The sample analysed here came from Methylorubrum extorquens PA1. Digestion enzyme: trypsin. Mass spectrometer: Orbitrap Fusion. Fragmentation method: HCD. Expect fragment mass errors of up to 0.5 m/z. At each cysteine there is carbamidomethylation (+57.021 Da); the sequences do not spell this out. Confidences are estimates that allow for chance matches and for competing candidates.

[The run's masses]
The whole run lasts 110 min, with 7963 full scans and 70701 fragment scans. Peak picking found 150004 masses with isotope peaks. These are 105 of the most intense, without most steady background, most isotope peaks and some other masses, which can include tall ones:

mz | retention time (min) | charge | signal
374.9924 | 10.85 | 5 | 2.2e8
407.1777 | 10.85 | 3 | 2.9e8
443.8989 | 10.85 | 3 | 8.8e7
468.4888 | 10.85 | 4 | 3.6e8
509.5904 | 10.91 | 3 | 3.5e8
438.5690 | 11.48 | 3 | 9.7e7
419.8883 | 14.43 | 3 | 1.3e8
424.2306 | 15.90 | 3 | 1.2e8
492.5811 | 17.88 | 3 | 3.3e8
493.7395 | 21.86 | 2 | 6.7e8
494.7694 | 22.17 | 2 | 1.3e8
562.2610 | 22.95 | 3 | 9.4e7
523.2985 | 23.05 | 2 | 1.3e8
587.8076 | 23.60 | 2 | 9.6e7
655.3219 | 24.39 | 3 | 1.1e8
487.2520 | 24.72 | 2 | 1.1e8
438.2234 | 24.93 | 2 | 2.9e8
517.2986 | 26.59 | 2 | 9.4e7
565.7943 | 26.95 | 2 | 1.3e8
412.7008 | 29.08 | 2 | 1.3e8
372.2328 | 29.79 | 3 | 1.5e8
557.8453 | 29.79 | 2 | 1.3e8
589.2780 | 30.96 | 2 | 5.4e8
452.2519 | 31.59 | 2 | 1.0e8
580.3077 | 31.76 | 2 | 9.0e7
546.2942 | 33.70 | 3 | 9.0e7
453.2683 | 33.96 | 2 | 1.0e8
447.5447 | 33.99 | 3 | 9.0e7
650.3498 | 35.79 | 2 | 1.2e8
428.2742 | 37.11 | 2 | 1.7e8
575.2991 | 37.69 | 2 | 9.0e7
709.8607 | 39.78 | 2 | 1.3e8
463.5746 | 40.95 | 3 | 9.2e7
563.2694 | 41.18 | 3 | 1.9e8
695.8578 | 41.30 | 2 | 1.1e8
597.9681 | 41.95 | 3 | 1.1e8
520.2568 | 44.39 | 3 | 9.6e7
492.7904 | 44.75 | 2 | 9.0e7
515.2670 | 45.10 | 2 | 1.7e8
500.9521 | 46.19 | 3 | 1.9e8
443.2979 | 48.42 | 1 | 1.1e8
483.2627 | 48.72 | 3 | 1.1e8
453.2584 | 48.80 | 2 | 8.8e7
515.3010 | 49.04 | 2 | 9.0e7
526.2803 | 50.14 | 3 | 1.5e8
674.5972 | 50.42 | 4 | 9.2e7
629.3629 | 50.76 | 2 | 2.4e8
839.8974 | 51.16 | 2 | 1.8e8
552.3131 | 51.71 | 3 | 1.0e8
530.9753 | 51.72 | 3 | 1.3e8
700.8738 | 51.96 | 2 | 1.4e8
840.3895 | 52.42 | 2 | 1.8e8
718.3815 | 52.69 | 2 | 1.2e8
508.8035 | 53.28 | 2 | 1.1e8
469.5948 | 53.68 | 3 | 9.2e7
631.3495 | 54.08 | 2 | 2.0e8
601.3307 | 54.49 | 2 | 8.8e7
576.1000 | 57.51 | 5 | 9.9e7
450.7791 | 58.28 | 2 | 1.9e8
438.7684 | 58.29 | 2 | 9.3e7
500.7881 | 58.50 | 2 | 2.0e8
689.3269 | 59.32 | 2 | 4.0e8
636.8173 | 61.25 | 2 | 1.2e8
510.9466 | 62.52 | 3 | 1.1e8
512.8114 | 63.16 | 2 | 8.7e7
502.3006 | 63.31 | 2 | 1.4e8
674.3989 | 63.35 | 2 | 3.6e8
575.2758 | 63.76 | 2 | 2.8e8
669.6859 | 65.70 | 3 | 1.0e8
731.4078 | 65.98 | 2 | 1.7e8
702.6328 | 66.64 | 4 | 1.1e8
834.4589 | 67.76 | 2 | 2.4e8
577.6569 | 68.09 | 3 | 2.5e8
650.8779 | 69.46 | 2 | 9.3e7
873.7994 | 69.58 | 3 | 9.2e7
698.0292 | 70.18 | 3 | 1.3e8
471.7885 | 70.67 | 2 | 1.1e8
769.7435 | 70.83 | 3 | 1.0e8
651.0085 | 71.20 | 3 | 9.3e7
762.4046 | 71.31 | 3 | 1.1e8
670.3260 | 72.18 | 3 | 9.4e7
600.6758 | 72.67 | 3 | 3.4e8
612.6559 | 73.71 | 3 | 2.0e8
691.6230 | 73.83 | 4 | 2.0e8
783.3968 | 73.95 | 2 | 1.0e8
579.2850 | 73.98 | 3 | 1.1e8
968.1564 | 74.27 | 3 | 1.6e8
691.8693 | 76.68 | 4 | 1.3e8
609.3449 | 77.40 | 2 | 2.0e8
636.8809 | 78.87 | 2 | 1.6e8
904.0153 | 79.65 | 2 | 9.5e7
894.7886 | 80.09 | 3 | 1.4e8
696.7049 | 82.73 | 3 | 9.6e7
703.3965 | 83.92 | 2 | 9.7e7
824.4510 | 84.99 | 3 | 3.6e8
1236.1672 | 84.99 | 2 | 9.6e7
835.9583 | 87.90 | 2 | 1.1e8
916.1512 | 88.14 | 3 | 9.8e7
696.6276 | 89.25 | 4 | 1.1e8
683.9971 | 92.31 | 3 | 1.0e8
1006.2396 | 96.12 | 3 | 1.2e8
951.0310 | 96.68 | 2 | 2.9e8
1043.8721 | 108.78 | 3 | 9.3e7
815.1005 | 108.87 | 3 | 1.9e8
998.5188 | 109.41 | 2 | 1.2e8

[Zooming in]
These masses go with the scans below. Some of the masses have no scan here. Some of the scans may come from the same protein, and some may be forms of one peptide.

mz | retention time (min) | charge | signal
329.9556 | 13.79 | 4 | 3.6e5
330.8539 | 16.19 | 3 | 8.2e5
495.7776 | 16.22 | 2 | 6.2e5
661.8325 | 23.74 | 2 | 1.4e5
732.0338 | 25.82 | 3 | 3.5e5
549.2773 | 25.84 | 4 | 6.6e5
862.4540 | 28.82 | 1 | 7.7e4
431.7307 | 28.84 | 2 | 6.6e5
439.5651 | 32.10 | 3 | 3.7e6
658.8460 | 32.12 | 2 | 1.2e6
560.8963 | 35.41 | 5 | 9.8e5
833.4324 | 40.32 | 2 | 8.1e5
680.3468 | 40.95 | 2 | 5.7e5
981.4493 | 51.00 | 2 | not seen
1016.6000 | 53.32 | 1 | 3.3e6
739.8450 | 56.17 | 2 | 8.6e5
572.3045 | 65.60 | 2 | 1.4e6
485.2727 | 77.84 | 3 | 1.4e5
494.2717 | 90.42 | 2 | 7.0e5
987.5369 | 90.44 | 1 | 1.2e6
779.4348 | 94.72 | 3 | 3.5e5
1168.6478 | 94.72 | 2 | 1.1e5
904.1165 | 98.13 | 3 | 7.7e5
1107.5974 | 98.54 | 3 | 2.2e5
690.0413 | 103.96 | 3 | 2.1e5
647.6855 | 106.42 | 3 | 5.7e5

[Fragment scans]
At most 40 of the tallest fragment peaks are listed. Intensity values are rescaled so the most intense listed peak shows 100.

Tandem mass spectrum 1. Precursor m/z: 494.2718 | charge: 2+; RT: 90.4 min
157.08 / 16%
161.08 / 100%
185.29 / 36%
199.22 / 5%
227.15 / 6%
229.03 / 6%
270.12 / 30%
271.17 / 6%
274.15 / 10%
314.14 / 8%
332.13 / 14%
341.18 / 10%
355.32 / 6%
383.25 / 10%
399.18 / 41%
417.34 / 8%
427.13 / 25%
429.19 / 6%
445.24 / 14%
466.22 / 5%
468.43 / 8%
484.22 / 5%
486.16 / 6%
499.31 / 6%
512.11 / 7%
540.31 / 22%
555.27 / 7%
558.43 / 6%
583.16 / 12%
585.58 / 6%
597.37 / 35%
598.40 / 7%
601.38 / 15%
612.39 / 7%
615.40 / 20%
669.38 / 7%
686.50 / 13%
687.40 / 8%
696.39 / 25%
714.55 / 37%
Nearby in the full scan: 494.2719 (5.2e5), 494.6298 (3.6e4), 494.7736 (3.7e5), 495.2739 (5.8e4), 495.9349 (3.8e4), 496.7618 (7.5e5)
Possible identities:
1. ESDILGVIAA | very strong, 99%
Fragment matches: [(161.08, "y(2)"), (274.15, "y(3)"), (332.13, "b(3)"), (445.24, "b(4)"), (558.43, "b(5)"), (615.40, "b(6)"), (714.55, "b(7)"), (355.32, "y(4)-H2O"), (199.22, "b(2)-H2O"), (314.14, "b(3)-H2O"), (427.13, "b(4)-H2O"), (540.31, "b(5)-H2O"), (597.37, "b(6)-H2O"), (696.39, "b(7)-H2O"), (417.34, "a(4)"), (686.50, "a(7)"), (598.40, "b(6)-H2O M+1")]

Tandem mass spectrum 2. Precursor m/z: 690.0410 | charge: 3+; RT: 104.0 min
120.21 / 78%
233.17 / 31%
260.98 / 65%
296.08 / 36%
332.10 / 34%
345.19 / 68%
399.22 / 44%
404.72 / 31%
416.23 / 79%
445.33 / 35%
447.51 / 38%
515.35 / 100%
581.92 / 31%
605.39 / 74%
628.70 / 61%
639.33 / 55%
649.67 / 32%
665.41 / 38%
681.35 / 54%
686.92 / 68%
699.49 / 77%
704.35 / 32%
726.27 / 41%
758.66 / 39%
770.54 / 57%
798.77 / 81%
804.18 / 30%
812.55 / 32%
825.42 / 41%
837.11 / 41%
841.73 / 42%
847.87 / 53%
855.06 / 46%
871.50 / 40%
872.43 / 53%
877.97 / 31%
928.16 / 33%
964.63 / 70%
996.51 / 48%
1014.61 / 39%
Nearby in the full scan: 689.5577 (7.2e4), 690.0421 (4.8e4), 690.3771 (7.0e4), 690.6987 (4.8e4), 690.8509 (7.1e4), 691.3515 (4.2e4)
Possible identities:
1. FLIAPGEDPDTAAAALVAGLR | very strong, 99%
Fragment matches: [(345.19, "y(3)"), (416.23, "y(4)"), (515.35, "y(5)"), (699.49, "y(7)"), (770.54, "y(8)"), (841.73, "y(9)"), (812.55, "y(17)²⁺"), (847.87, "y(18)²⁺"), (445.33, "b(4)"), (233.17, "a(2)"), (120.21, "immonium F")]

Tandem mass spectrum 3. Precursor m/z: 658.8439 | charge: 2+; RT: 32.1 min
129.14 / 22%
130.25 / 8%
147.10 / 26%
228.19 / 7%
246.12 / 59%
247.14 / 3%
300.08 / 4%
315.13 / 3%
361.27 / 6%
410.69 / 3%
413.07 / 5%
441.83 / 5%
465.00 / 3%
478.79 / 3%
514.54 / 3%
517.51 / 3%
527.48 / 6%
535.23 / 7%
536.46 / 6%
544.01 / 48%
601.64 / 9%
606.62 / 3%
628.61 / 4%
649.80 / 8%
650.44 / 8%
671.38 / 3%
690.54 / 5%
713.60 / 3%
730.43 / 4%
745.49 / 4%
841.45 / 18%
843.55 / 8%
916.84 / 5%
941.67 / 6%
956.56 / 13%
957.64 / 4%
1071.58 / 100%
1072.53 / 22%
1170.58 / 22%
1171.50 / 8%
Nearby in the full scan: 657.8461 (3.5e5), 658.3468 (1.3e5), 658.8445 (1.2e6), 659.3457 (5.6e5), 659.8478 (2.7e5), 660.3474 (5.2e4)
Possible identities:
1. DDQGRVTALDVK | very strong, 99%
Fragment matches: [(147.10, "y(1)"), (246.12, "y(2)"), (361.27, "y(3)"), (745.49, "y(7)"), (544.01, "y(10)²⁺"), (601.64, "y(11)²⁺"), (671.38, "b(6)"), (843.55, "b(8)"), (956.56, "b(9)"), (1071.58, "b(10)"), (1170.58, "b(11)"), (129.14, "y(1)-H2O"), (228.19, "y(2)-H2O"), (628.61, "y(6)-H2O"), (941.67, "y(9)-NH3"), (649.80, "parent-H2O²⁺"), (957.64, "b(9) M+1"), (1072.53, "b(10) M+1"), (1171.50, "b(11) M+1")]

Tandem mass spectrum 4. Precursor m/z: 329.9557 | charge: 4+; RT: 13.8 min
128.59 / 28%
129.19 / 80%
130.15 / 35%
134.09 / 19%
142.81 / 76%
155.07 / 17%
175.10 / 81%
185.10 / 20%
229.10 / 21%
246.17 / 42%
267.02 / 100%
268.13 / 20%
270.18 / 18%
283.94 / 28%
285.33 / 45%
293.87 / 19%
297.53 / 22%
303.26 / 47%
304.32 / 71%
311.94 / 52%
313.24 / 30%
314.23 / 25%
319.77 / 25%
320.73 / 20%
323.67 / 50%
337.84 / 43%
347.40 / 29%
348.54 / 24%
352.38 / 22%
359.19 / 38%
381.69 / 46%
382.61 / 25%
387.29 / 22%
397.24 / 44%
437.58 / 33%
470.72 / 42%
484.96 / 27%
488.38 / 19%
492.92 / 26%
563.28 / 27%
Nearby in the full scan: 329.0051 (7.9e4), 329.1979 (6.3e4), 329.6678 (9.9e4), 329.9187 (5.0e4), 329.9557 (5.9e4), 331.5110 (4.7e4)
Possible identities: unidentified

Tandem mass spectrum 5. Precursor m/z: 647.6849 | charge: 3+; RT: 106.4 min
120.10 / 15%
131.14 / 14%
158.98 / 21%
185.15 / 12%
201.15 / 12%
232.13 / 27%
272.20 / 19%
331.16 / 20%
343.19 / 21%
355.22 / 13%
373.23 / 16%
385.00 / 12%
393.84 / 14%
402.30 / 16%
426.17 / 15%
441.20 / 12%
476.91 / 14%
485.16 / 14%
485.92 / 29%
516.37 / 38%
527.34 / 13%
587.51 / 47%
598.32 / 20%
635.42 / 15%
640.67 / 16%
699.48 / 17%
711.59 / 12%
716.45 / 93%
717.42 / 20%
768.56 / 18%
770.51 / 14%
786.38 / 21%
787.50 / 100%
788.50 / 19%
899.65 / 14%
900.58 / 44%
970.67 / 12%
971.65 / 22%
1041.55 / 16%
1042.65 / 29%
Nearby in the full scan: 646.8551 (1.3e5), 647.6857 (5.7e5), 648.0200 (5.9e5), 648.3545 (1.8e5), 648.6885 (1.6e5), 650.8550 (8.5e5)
Possible identities:
1. SALTAAEAALAALAEANAVGR | very strong, 99%
Fragment matches: [(232.13, "y(2)"), (331.16, "y(3)"), (402.30, "y(4)"), (516.37, "y(5)"), (587.51, "y(6)"), (716.45, "y(7)"), (787.50, "y(8)"), (900.58, "y(9)"), (971.65, "y(10)"), (1042.65, "y(11)"), (158.98, "b(2)"), (272.20, "b(3)"), (373.23, "b(4)"), (786.38, "b(9)"), (899.65, "b(10)"), (970.67, "b(11)"), (485.92, "b(11)²⁺"), (1041.55, "b(12)"), (699.48, "y(7)-NH3"), (355.22, "b(4)-H2O"), (476.91, "b(11)-H2O²⁺"), (131.14, "a(2)"), (770.51, "b(17)²⁺ or y(8)-NH3"), (717.42, "y(7) M+1"), (788.50, "y(8) M+1")]

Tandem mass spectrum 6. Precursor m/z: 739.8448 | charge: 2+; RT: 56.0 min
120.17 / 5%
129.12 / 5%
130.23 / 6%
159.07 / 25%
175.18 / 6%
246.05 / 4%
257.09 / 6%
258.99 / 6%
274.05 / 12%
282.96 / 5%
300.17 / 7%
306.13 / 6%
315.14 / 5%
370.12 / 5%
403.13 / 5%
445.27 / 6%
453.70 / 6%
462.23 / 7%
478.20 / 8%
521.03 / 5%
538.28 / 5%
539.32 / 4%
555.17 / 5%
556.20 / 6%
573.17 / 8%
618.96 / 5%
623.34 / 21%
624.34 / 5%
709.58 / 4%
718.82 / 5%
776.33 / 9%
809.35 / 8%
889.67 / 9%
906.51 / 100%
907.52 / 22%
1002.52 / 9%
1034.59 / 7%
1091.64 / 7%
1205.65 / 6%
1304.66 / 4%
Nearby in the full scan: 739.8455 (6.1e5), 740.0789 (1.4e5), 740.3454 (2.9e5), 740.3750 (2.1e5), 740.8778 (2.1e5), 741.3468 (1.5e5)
Possible identities:
1. WSNGQPWGYEVR | very strong, 99%
Fragment matches: [(175.18, "y(1)"), (623.34, "y(5)"), (809.35, "y(6)"), (906.51, "y(7)"), (453.70, "y(7)²⁺"), (1034.59, "y(8)"), (1091.64, "y(9)"), (445.27, "b(4)"), (573.17, "b(5)"), (1304.66, "b(11)"), (370.12, "b(3)-H2O"), (555.17, "b(5)-H2O"), (556.20, "b(5)-NH3"), (246.05, "a(2)"), (274.05, "b(2) or y(2)"), (624.34, "y(5) M+1"), (907.52, "y(7) M+1")]

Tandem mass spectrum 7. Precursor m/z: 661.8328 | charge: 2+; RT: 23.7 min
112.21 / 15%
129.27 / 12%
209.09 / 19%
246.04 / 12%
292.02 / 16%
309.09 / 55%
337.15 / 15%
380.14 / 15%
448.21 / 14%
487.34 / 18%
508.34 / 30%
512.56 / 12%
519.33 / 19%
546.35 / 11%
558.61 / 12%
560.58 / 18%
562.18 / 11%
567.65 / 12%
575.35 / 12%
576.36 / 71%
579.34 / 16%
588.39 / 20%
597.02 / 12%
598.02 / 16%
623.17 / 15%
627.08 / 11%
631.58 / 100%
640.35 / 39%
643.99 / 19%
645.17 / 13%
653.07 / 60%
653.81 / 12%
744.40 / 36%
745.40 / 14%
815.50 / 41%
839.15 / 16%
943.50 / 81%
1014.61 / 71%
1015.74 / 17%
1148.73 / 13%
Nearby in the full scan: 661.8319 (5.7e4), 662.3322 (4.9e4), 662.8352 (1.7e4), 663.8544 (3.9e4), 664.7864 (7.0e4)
Possible identities:
1. [Carbamyl]-QHAQALANAEAR | strong, 85%
2. something else | very weak, 15%
Fragment matches: [(246.04, "y(2)"), (560.58, "y(5)"), (631.58, "y(6)"), (744.40, "y(7)"), (815.50, "y(8)"), (943.50, "y(9)"), (1014.61, "y(10)"), (576.36, "y(11)²⁺"), (309.09, "b(2)"), (380.14, "b(3)"), (508.34, "b(4)"), (579.34, "b(5)"), (1148.73, "b(11)"), (292.02, "b(2)-NH3"), (562.18, "b(5)-NH3"), (653.07, "parent-H2O²⁺"), (1015.74, "y(10) M+1")]

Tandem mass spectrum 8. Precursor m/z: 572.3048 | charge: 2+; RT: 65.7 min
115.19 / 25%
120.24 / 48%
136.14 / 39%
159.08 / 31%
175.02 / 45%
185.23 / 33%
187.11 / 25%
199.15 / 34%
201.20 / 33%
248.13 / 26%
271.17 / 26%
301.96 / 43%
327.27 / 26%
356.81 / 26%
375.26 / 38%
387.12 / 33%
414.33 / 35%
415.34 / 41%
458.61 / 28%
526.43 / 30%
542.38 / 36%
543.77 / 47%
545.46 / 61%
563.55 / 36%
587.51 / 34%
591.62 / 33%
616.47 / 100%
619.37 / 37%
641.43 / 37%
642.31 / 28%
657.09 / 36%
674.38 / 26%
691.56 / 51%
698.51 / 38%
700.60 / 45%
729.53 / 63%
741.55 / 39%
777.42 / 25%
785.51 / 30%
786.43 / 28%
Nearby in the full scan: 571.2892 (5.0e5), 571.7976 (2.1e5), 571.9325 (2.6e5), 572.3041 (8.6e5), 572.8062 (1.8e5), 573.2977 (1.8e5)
Possible identities:
1. ADDLLAGLAER | very strong, 99%
Fragment matches: [(175.02, "y(1)"), (375.26, "y(3)"), (545.46, "y(5)"), (616.47, "y(6)"), (729.53, "y(7)"), (187.11, "b(2)"), (415.34, "b(4)"), (159.08, "a(2)"), (563.55, "parent-H2O²⁺")]

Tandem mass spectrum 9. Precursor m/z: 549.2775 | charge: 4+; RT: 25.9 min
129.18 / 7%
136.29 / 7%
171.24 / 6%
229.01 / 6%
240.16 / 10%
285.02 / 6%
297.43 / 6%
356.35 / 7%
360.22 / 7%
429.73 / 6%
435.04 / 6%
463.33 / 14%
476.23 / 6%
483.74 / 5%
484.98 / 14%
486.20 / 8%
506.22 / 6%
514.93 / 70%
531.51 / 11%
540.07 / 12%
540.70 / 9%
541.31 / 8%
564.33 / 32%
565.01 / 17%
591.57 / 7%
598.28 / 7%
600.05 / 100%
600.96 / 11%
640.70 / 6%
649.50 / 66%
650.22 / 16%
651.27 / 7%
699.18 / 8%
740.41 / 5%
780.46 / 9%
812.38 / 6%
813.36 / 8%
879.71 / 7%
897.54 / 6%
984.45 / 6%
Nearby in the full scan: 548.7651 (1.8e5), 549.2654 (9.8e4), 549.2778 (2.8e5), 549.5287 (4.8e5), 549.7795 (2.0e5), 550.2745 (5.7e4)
Possible identities:
1. EKPQEGEVVAVGPGARDDQGR | strong, 90%
Fragment matches: [(360.22, "y(3)"), (514.93, "y(10)²⁺"), (564.33, "y(11)²⁺"), (600.05, "y(12)²⁺"), (649.50, "y(13)²⁺"), (699.18, "y(14)²⁺"), (897.54, "b(8)"), (240.16, "b(2)-H2O"), (780.46, "b(7)-H2O")]

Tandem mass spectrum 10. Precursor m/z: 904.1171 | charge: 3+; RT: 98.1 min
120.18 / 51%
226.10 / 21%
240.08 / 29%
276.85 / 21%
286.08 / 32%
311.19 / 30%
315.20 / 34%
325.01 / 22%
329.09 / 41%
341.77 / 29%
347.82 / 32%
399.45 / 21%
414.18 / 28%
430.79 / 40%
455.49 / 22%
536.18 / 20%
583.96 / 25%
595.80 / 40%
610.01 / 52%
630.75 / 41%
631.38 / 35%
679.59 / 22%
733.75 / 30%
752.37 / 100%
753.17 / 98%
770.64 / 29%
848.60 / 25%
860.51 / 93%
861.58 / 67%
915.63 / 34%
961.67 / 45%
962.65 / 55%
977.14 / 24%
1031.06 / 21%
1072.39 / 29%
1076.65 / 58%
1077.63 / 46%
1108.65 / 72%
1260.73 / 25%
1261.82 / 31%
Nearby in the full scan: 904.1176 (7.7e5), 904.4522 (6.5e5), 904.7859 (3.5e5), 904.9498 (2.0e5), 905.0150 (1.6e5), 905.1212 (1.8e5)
Possible identities: no peptide assigned

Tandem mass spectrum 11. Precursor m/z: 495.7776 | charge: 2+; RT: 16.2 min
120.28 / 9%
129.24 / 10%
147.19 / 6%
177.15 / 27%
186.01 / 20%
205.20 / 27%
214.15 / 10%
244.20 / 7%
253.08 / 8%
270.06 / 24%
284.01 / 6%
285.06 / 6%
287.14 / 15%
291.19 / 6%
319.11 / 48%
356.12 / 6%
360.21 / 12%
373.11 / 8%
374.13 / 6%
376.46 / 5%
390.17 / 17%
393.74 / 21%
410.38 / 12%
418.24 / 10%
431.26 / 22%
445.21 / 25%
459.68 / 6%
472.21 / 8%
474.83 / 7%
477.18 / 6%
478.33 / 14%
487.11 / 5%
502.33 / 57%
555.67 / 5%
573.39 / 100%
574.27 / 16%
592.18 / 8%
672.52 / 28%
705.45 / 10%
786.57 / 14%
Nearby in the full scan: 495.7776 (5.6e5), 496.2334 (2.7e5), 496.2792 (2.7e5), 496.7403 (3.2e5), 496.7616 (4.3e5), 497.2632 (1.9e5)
Possible identities:
1. GFNVAAAGRK | very strong, 99%
Fragment matches: [(147.19, "y(1)"), (360.21, "y(3)"), (431.26, "y(4)"), (502.33, "y(5)"), (573.39, "y(6)"), (287.14, "y(6)²⁺"), (672.52, "y(7)"), (786.57, "y(8)"), (393.74, "y(8)²⁺"), (205.20, "b(2)"), (319.11, "b(3)"), (418.24, "b(4)"), (472.21, "b(5)-NH3"), (177.15, "a(2)"), (291.19, "a(3)"), (390.17, "a(4)"), (574.27, "y(6) M+1")]

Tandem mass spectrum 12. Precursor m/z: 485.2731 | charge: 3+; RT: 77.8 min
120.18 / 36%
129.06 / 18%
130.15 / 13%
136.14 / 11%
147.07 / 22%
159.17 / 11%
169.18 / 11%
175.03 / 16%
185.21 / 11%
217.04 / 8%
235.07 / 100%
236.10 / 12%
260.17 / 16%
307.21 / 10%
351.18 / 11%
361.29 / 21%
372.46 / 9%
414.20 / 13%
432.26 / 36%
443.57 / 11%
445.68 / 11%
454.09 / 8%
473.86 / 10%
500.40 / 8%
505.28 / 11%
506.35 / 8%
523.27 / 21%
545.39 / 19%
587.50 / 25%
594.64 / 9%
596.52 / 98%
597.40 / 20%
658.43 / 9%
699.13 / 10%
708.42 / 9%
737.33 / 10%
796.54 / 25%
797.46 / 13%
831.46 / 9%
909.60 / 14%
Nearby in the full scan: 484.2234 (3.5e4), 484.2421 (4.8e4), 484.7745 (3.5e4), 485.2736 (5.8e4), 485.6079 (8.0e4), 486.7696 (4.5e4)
Possible identities:
1. DFFRTELIATLK | very strong, 99%
Fragment matches: [(147.07, "y(1)"), (260.17, "y(2)"), (361.29, "y(3)"), (432.26, "y(4)"), (545.39, "y(5)"), (658.43, "y(6)"), (596.52, "y(10)²⁺"), (909.60, "b(7)"), (587.50, "y(10)-H2O²⁺"), (235.07, "a(2)"), (120.18, "immonium F")]

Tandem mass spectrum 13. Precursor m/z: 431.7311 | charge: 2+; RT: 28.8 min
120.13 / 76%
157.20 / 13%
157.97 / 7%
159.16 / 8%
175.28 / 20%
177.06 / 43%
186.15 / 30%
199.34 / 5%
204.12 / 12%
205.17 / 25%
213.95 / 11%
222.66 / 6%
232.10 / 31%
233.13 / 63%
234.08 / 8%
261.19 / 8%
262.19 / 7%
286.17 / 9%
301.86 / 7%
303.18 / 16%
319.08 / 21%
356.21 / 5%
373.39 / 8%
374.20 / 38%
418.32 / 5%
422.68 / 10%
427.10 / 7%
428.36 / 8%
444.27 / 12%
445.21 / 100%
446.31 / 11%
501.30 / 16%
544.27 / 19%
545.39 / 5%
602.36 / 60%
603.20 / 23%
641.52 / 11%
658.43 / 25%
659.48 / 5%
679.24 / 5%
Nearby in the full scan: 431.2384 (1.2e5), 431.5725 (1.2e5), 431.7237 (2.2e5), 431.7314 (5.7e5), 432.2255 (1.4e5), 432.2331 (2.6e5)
Against scan 11, this peptide measures about 128.09 Da lighter. The peaks in common include that scan's b(2), b(3) and b(4). Moved by the same mass: that scan's y(3) to 232.10 (y(2) here), y(4) to 303.18 (y(3) here), y(5) to 374.20 (y(4) here), y(6) to 445.21 (y(5) here), y(7) to 544.27 (y(6) here).
Possible identities:
1. GFNVAAAGR | very strong, 99%
Fragment matches: [(232.10, "y(2)"), (303.18, "y(3)"), (374.20, "y(4)"), (445.21, "y(5)"), (544.27, "y(6)"), (658.43, "y(7)"), (205.17, "b(2)"), (319.08, "b(3)"), (418.32, "b(4)"), (286.17, "y(3)-NH3"), (356.21, "y(4)-H2O"), (177.06, "a(2)"), (422.68, "parent-H2O²⁺"), (120.13, "immonium F"), (446.31, "y(5) M+1"), (545.39, "y(6) M+1"), (659.48, "y(7) M+1")]

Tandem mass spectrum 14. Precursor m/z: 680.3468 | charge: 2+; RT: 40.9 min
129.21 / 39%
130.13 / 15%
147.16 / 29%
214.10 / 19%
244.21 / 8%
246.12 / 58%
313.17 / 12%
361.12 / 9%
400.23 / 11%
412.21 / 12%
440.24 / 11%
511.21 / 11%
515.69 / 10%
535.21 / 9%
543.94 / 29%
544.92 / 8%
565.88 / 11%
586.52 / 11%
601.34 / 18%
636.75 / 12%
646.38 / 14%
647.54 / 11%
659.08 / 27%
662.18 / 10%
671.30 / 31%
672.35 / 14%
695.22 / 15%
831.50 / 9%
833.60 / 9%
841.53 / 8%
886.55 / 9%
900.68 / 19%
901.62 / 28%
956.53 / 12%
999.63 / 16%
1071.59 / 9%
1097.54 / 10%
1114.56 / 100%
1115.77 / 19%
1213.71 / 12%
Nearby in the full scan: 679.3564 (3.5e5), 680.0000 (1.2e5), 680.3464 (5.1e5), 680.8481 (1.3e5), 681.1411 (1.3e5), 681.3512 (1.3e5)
Against scan 3, the neutral mass is about 43.01 Da heavier. Recurring here: scan 3's y(1), y(3), y(10)²⁺ and y(11)²⁺. Moved by the same mass: that scan's b(8) to 886.55, b(9) to 999.63, b(10) to 1114.56, b(11) to 1213.71.
Possible identities:
1. [Carbamyl]-DDQGRVTALDVK | moderate, 80%
2. something else | very weak, 20%
Fragment matches: [(147.16, "y(1)"), (361.12, "y(3)"), (646.38, "y(6)"), (901.62, "y(8)"), (543.94, "y(10)²⁺"), (601.34, "y(11)²⁺"), (886.55, "b(8)"), (999.63, "b(9)"), (1114.56, "b(10)"), (1213.71, "b(11)"), (129.21, "y(1)-H2O"), (1097.54, "b(10)-NH3"), (246.12, "a(2)"), (671.30, "parent-H2O²⁺")]

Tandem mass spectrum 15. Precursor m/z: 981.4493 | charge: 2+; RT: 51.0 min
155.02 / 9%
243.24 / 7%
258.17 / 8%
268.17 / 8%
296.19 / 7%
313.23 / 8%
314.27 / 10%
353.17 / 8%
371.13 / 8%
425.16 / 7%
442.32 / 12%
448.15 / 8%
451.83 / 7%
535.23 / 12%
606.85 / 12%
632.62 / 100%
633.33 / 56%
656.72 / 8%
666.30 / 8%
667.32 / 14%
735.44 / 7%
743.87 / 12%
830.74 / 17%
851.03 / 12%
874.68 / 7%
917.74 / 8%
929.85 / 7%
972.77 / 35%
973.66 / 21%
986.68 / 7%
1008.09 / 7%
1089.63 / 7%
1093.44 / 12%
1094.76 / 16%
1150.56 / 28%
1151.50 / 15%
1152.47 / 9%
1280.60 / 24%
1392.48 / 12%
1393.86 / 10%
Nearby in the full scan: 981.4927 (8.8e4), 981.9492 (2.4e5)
Possible identities:
1. QAIEQLEGGGEDEASLCR | very strong, 99%
Fragment matches: [(448.15, "y(3)"), (535.23, "y(4)"), (735.44, "y(6)"), (1093.44, "y(10)"), (1150.56, "y(11)"), (1392.48, "y(13)"), (917.74, "y(17)²⁺"), (313.23, "b(3)"), (442.32, "b(4)"), (296.19, "b(3)-NH3"), (425.16, "b(4)-NH3"), (666.30, "b(6)-NH3"), (972.77, "parent-H2O²⁺"), (1151.50, "y(11) M+1")]

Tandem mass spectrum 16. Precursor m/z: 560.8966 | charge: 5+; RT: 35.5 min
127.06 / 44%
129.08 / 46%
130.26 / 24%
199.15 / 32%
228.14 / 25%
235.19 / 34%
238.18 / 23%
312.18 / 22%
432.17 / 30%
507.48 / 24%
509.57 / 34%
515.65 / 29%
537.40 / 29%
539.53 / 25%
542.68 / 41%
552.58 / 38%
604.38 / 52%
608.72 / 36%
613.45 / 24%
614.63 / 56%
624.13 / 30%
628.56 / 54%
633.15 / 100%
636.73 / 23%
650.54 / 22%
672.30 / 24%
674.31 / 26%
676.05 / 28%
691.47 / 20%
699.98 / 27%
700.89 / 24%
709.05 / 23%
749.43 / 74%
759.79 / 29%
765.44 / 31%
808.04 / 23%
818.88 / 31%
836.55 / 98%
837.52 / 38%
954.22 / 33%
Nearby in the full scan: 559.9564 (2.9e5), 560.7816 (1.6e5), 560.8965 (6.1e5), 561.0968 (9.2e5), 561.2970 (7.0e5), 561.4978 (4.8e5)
Possible identities: not identified

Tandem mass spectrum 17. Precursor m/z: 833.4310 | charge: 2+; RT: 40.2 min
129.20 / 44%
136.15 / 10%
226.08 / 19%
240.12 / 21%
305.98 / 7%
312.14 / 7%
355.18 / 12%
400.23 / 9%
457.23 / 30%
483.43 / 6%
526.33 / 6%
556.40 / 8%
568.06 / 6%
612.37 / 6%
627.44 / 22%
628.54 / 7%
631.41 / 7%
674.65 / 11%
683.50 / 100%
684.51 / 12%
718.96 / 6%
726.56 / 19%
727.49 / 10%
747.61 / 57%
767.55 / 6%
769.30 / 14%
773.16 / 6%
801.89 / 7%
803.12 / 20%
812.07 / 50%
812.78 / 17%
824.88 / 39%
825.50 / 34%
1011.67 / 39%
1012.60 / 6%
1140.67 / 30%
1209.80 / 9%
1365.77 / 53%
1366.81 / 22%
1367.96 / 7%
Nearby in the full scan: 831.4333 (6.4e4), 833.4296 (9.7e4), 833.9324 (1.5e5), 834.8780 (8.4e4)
Possible identities:
1. [Carbamyl]-EKPQEGEVVAVGPGAR | moderate, 75%
2. something else | very weak, 25%
Fragment matches: [(400.23, "y(4)"), (457.23, "y(5)"), (556.40, "y(6)"), (627.44, "y(7)"), (726.56, "y(8)"), (825.50, "y(9)"), (1011.67, "y(11)"), (1140.67, "y(12)"), (1365.77, "y(14)"), (683.50, "y(14)²⁺"), (747.61, "y(15)²⁺"), (526.33, "b(4)"), (1209.80, "b(11)"), (674.65, "y(14)-H2O²⁺"), (824.88, "parent-H2O²⁺"), (628.54, "y(7) M+1"), (727.49, "y(8) M+1"), (1012.60, "y(11) M+1"), (1366.81, "y(14) M+1")]

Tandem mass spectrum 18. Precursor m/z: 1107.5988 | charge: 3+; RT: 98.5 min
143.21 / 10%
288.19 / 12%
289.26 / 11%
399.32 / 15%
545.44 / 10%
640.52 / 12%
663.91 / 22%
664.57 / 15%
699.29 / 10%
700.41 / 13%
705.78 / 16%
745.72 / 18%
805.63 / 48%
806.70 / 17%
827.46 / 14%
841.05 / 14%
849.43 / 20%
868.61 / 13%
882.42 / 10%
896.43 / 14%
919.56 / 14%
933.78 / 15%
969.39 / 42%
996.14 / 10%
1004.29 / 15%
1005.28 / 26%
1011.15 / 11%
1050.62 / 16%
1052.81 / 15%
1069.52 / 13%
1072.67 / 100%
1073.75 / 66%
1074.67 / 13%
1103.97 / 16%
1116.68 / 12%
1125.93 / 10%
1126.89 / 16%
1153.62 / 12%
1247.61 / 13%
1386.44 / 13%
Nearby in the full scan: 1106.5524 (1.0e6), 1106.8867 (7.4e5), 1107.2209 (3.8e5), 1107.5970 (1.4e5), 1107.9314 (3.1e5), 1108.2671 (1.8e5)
Possible identities:
1. SGAGGLPRPGYLEAVLAAGQAAQLPGPYLQEIR | strong, 90%
Fragment matches: [(288.19, "y(2)"), (545.44, "y(4)"), (1072.67, "y(9)"), (663.91, "b(14)²⁺"), (805.63, "b(17)²⁺"), (841.05, "b(18)²⁺"), (933.78, "b(20)²⁺"), (969.39, "b(21)²⁺"), (399.32, "y(3)-H2O"), (1073.75, "y(9) M+1")]

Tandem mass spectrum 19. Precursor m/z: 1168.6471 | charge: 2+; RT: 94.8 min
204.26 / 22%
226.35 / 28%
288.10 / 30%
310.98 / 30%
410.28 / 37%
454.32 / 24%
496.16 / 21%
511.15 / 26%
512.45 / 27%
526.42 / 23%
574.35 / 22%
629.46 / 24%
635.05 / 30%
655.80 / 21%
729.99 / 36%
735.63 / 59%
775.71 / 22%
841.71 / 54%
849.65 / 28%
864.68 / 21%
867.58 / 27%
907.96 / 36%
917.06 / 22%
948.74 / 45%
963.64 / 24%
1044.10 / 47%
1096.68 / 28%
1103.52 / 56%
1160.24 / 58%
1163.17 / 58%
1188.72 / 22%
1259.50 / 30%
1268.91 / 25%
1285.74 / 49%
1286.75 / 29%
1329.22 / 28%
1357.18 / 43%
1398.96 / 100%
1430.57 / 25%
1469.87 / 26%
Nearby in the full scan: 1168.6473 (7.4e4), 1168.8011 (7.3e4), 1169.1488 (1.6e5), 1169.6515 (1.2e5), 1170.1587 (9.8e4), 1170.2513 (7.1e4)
Possible identities:
1. ALTGEGPAGIIAPAGIN[Deamidated]GPAFLVTK | weak, 55%
2. something else | weak, 45%
Fragment matches: [(775.71, "y(7)"), (1188.72, "y(12)"), (1285.74, "y(13)"), (1469.87, "y(15)"), (735.63, "y(15)²⁺"), (867.58, "b(10)"), (454.32, "b(5)-H2O"), (511.15, "b(6)-H2O"), (849.65, "b(10)-H2O"), (1286.75, "y(13) M+1")]

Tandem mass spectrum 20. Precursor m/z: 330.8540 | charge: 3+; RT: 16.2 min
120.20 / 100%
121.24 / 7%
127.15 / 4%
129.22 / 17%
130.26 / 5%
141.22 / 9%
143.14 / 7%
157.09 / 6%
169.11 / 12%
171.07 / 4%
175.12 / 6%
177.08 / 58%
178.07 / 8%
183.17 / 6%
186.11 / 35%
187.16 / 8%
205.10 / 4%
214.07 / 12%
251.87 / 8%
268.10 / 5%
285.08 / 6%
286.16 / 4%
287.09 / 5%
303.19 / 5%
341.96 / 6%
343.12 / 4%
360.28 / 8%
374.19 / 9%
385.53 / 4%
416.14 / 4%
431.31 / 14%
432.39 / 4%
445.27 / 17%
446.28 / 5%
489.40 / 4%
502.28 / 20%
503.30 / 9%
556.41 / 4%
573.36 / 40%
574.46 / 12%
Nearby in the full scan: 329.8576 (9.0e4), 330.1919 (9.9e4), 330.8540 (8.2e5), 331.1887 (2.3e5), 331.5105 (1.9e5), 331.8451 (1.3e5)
The same neutral mass as scan 11, in a different charge state and at about the same time. The peaks in common include that scan's b(2), y(3), y(4), y(5) and y(6).
Possible identities:
1. GFNVAAAGRK | very strong, 99%
Fragment matches: [(303.19, "y(2)"), (360.28, "y(3)"), (431.31, "y(4)"), (502.28, "y(5)"), (251.87, "y(5)²⁺"), (573.36, "y(6)"), (205.10, "b(2)"), (489.40, "b(5)"), (129.22, "y(1)-H2O"), (177.08, "a(2)"), (120.20, "immonium F"), (432.39, "y(4) M+1"), (503.30, "y(5) M+1"), (574.46, "y(6) M+1")]

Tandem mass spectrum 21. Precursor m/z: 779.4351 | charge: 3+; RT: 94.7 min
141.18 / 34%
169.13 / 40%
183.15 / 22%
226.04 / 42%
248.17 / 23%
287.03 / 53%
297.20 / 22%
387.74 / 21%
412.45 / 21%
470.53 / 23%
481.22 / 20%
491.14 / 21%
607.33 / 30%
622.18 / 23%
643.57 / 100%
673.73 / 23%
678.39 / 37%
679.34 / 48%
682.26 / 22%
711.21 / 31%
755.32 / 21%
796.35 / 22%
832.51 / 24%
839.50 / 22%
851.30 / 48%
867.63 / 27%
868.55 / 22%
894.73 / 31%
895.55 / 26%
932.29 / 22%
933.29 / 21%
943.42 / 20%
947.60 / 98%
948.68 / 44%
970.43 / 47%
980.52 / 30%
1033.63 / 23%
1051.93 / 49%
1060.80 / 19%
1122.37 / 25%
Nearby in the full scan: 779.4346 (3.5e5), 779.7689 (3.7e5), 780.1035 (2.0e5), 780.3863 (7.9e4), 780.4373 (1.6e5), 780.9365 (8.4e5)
Possible identities:
1. ALTGEGPAGIIAPAGIN[Deamidated]GPAFLVTK | strong, 90%
Fragment matches: [(248.17, "y(2)"), (607.33, "y(5)"), (678.39, "y(6)"), (832.51, "y(8)"), (947.60, "y(9)"), (1060.80, "y(10)"), (643.57, "y(13)²⁺"), (867.63, "b(10)"), (980.52, "b(11)"), (1033.63, "b(12)-H2O"), (839.50, "a(10)"), (679.34, "y(14)²⁺ or b(8)-H2O"), (948.68, "y(9) M+1")]

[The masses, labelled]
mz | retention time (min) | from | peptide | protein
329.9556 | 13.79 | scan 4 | unassigned | -
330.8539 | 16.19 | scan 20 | GFNVAAAGRK | Lytic murein transglycosylase (A0A1S1P5H7)
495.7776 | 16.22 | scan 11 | GFNVAAAGRK | Lytic murein transglycosylase (A0A1S1P5H7)
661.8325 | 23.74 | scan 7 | [Carbamyl]-QHAQALANAEAR | Lytic murein transglycosylase (A0A1S1P5H7)
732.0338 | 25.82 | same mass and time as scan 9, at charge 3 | EKPQEGEVVAVGPGARDDQGR | groES
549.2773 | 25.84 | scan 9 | EKPQEGEVVAVGPGARDDQGR | groES
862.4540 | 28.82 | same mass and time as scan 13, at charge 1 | GFNVAAAGR | Lytic murein transglycosylase (A0A1S1P5H7)
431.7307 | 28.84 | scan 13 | GFNVAAAGR | Lytic murein transglycosylase (A0A1S1P5H7)
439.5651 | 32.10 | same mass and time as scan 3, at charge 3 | DDQGRVTALDVK | groES
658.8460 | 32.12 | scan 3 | DDQGRVTALDVK | groES
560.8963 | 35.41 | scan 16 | unassigned | -
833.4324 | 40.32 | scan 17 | [Carbamyl]-EKPQEGEVVAVGPGAR (uncertain) | groES, if the peptide is right
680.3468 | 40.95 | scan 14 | [Carbamyl]-DDQGRVTALDVK (uncertain) | groES, if the peptide is right
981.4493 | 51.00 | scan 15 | QAIEQLEGGGEDEASLCR | Uncharacterized protein (A0A1S1P4Z4)
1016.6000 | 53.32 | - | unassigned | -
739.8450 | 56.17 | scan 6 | WSNGQPWGYEVR | Lytic murein transglycosylase (A0A1S1P5H7)
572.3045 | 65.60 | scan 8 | ADDLLAGLAER | Adenylate/guanylate cyclase domain-containing protein (A0A1S1P100)
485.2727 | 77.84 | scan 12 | DFFRTELIATLK | Lytic murein transglycosylase (A0A1S1P5H7)
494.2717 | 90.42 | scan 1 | ESDILGVIAA | groES
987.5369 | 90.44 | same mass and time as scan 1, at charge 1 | ESDILGVIAA | groES
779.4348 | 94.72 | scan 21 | ALTGEGPAGIIAPAGIN[Deamidated]GPAFLVTK | Lytic murein transglycosylase (A0A1S1P5H7)
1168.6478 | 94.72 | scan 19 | ALTGEGPAGIIAPAGIN[Deamidated]GPAFLVTK (uncertain) | Lytic murein transglycosylase (A0A1S1P5H7), if the peptide is right
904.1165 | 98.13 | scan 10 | unassigned | -
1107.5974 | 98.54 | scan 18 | SGAGGLPRPGYLEAVLAAGQAAQLPGPYLQEIR | AIG2 family protein (A0A2N9APS2)
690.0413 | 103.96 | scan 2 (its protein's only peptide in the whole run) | FLIAPGEDPDTAAAALVAGLR | GNAT family N-acetyltransferase (A0A1S1P1D9) (rests on one peptide)
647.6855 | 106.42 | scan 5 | SALTAAEAALAALAEANAVGR | Adenylate/guanylate cyclase domain-containing protein (A0A1S1P100)

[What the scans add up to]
- Scans 1, 3 and 9: 3 peptides of Co-chaperonin GroES (groES, A0AAX3WAG7, Methylorubrum extorquens). These scans cover residues 33-60 and 87-96 of its 96 residues. Scans 14 and 17 may belong here too.
- Scans 5 and 8: 2 peptides of Adenylate/guanylate cyclase domain-containing protein (BK022_22745, A0A1S1P100, Methylorubrum extorquens). These scans cover residues 48-58 and 302-322 of its 424 residues.
- Scans 6, 7, 11, 12, 13, 20 and 21: 6 peptides of Lytic murein transglycosylase (BK022_13085, A0A1S1P5H7, Methylorubrum extorquens). These scans cover residues 98-109, 152-163, 228-239, 243-252 and 272-296 of its 398 residues. Scan 19 may belong here too.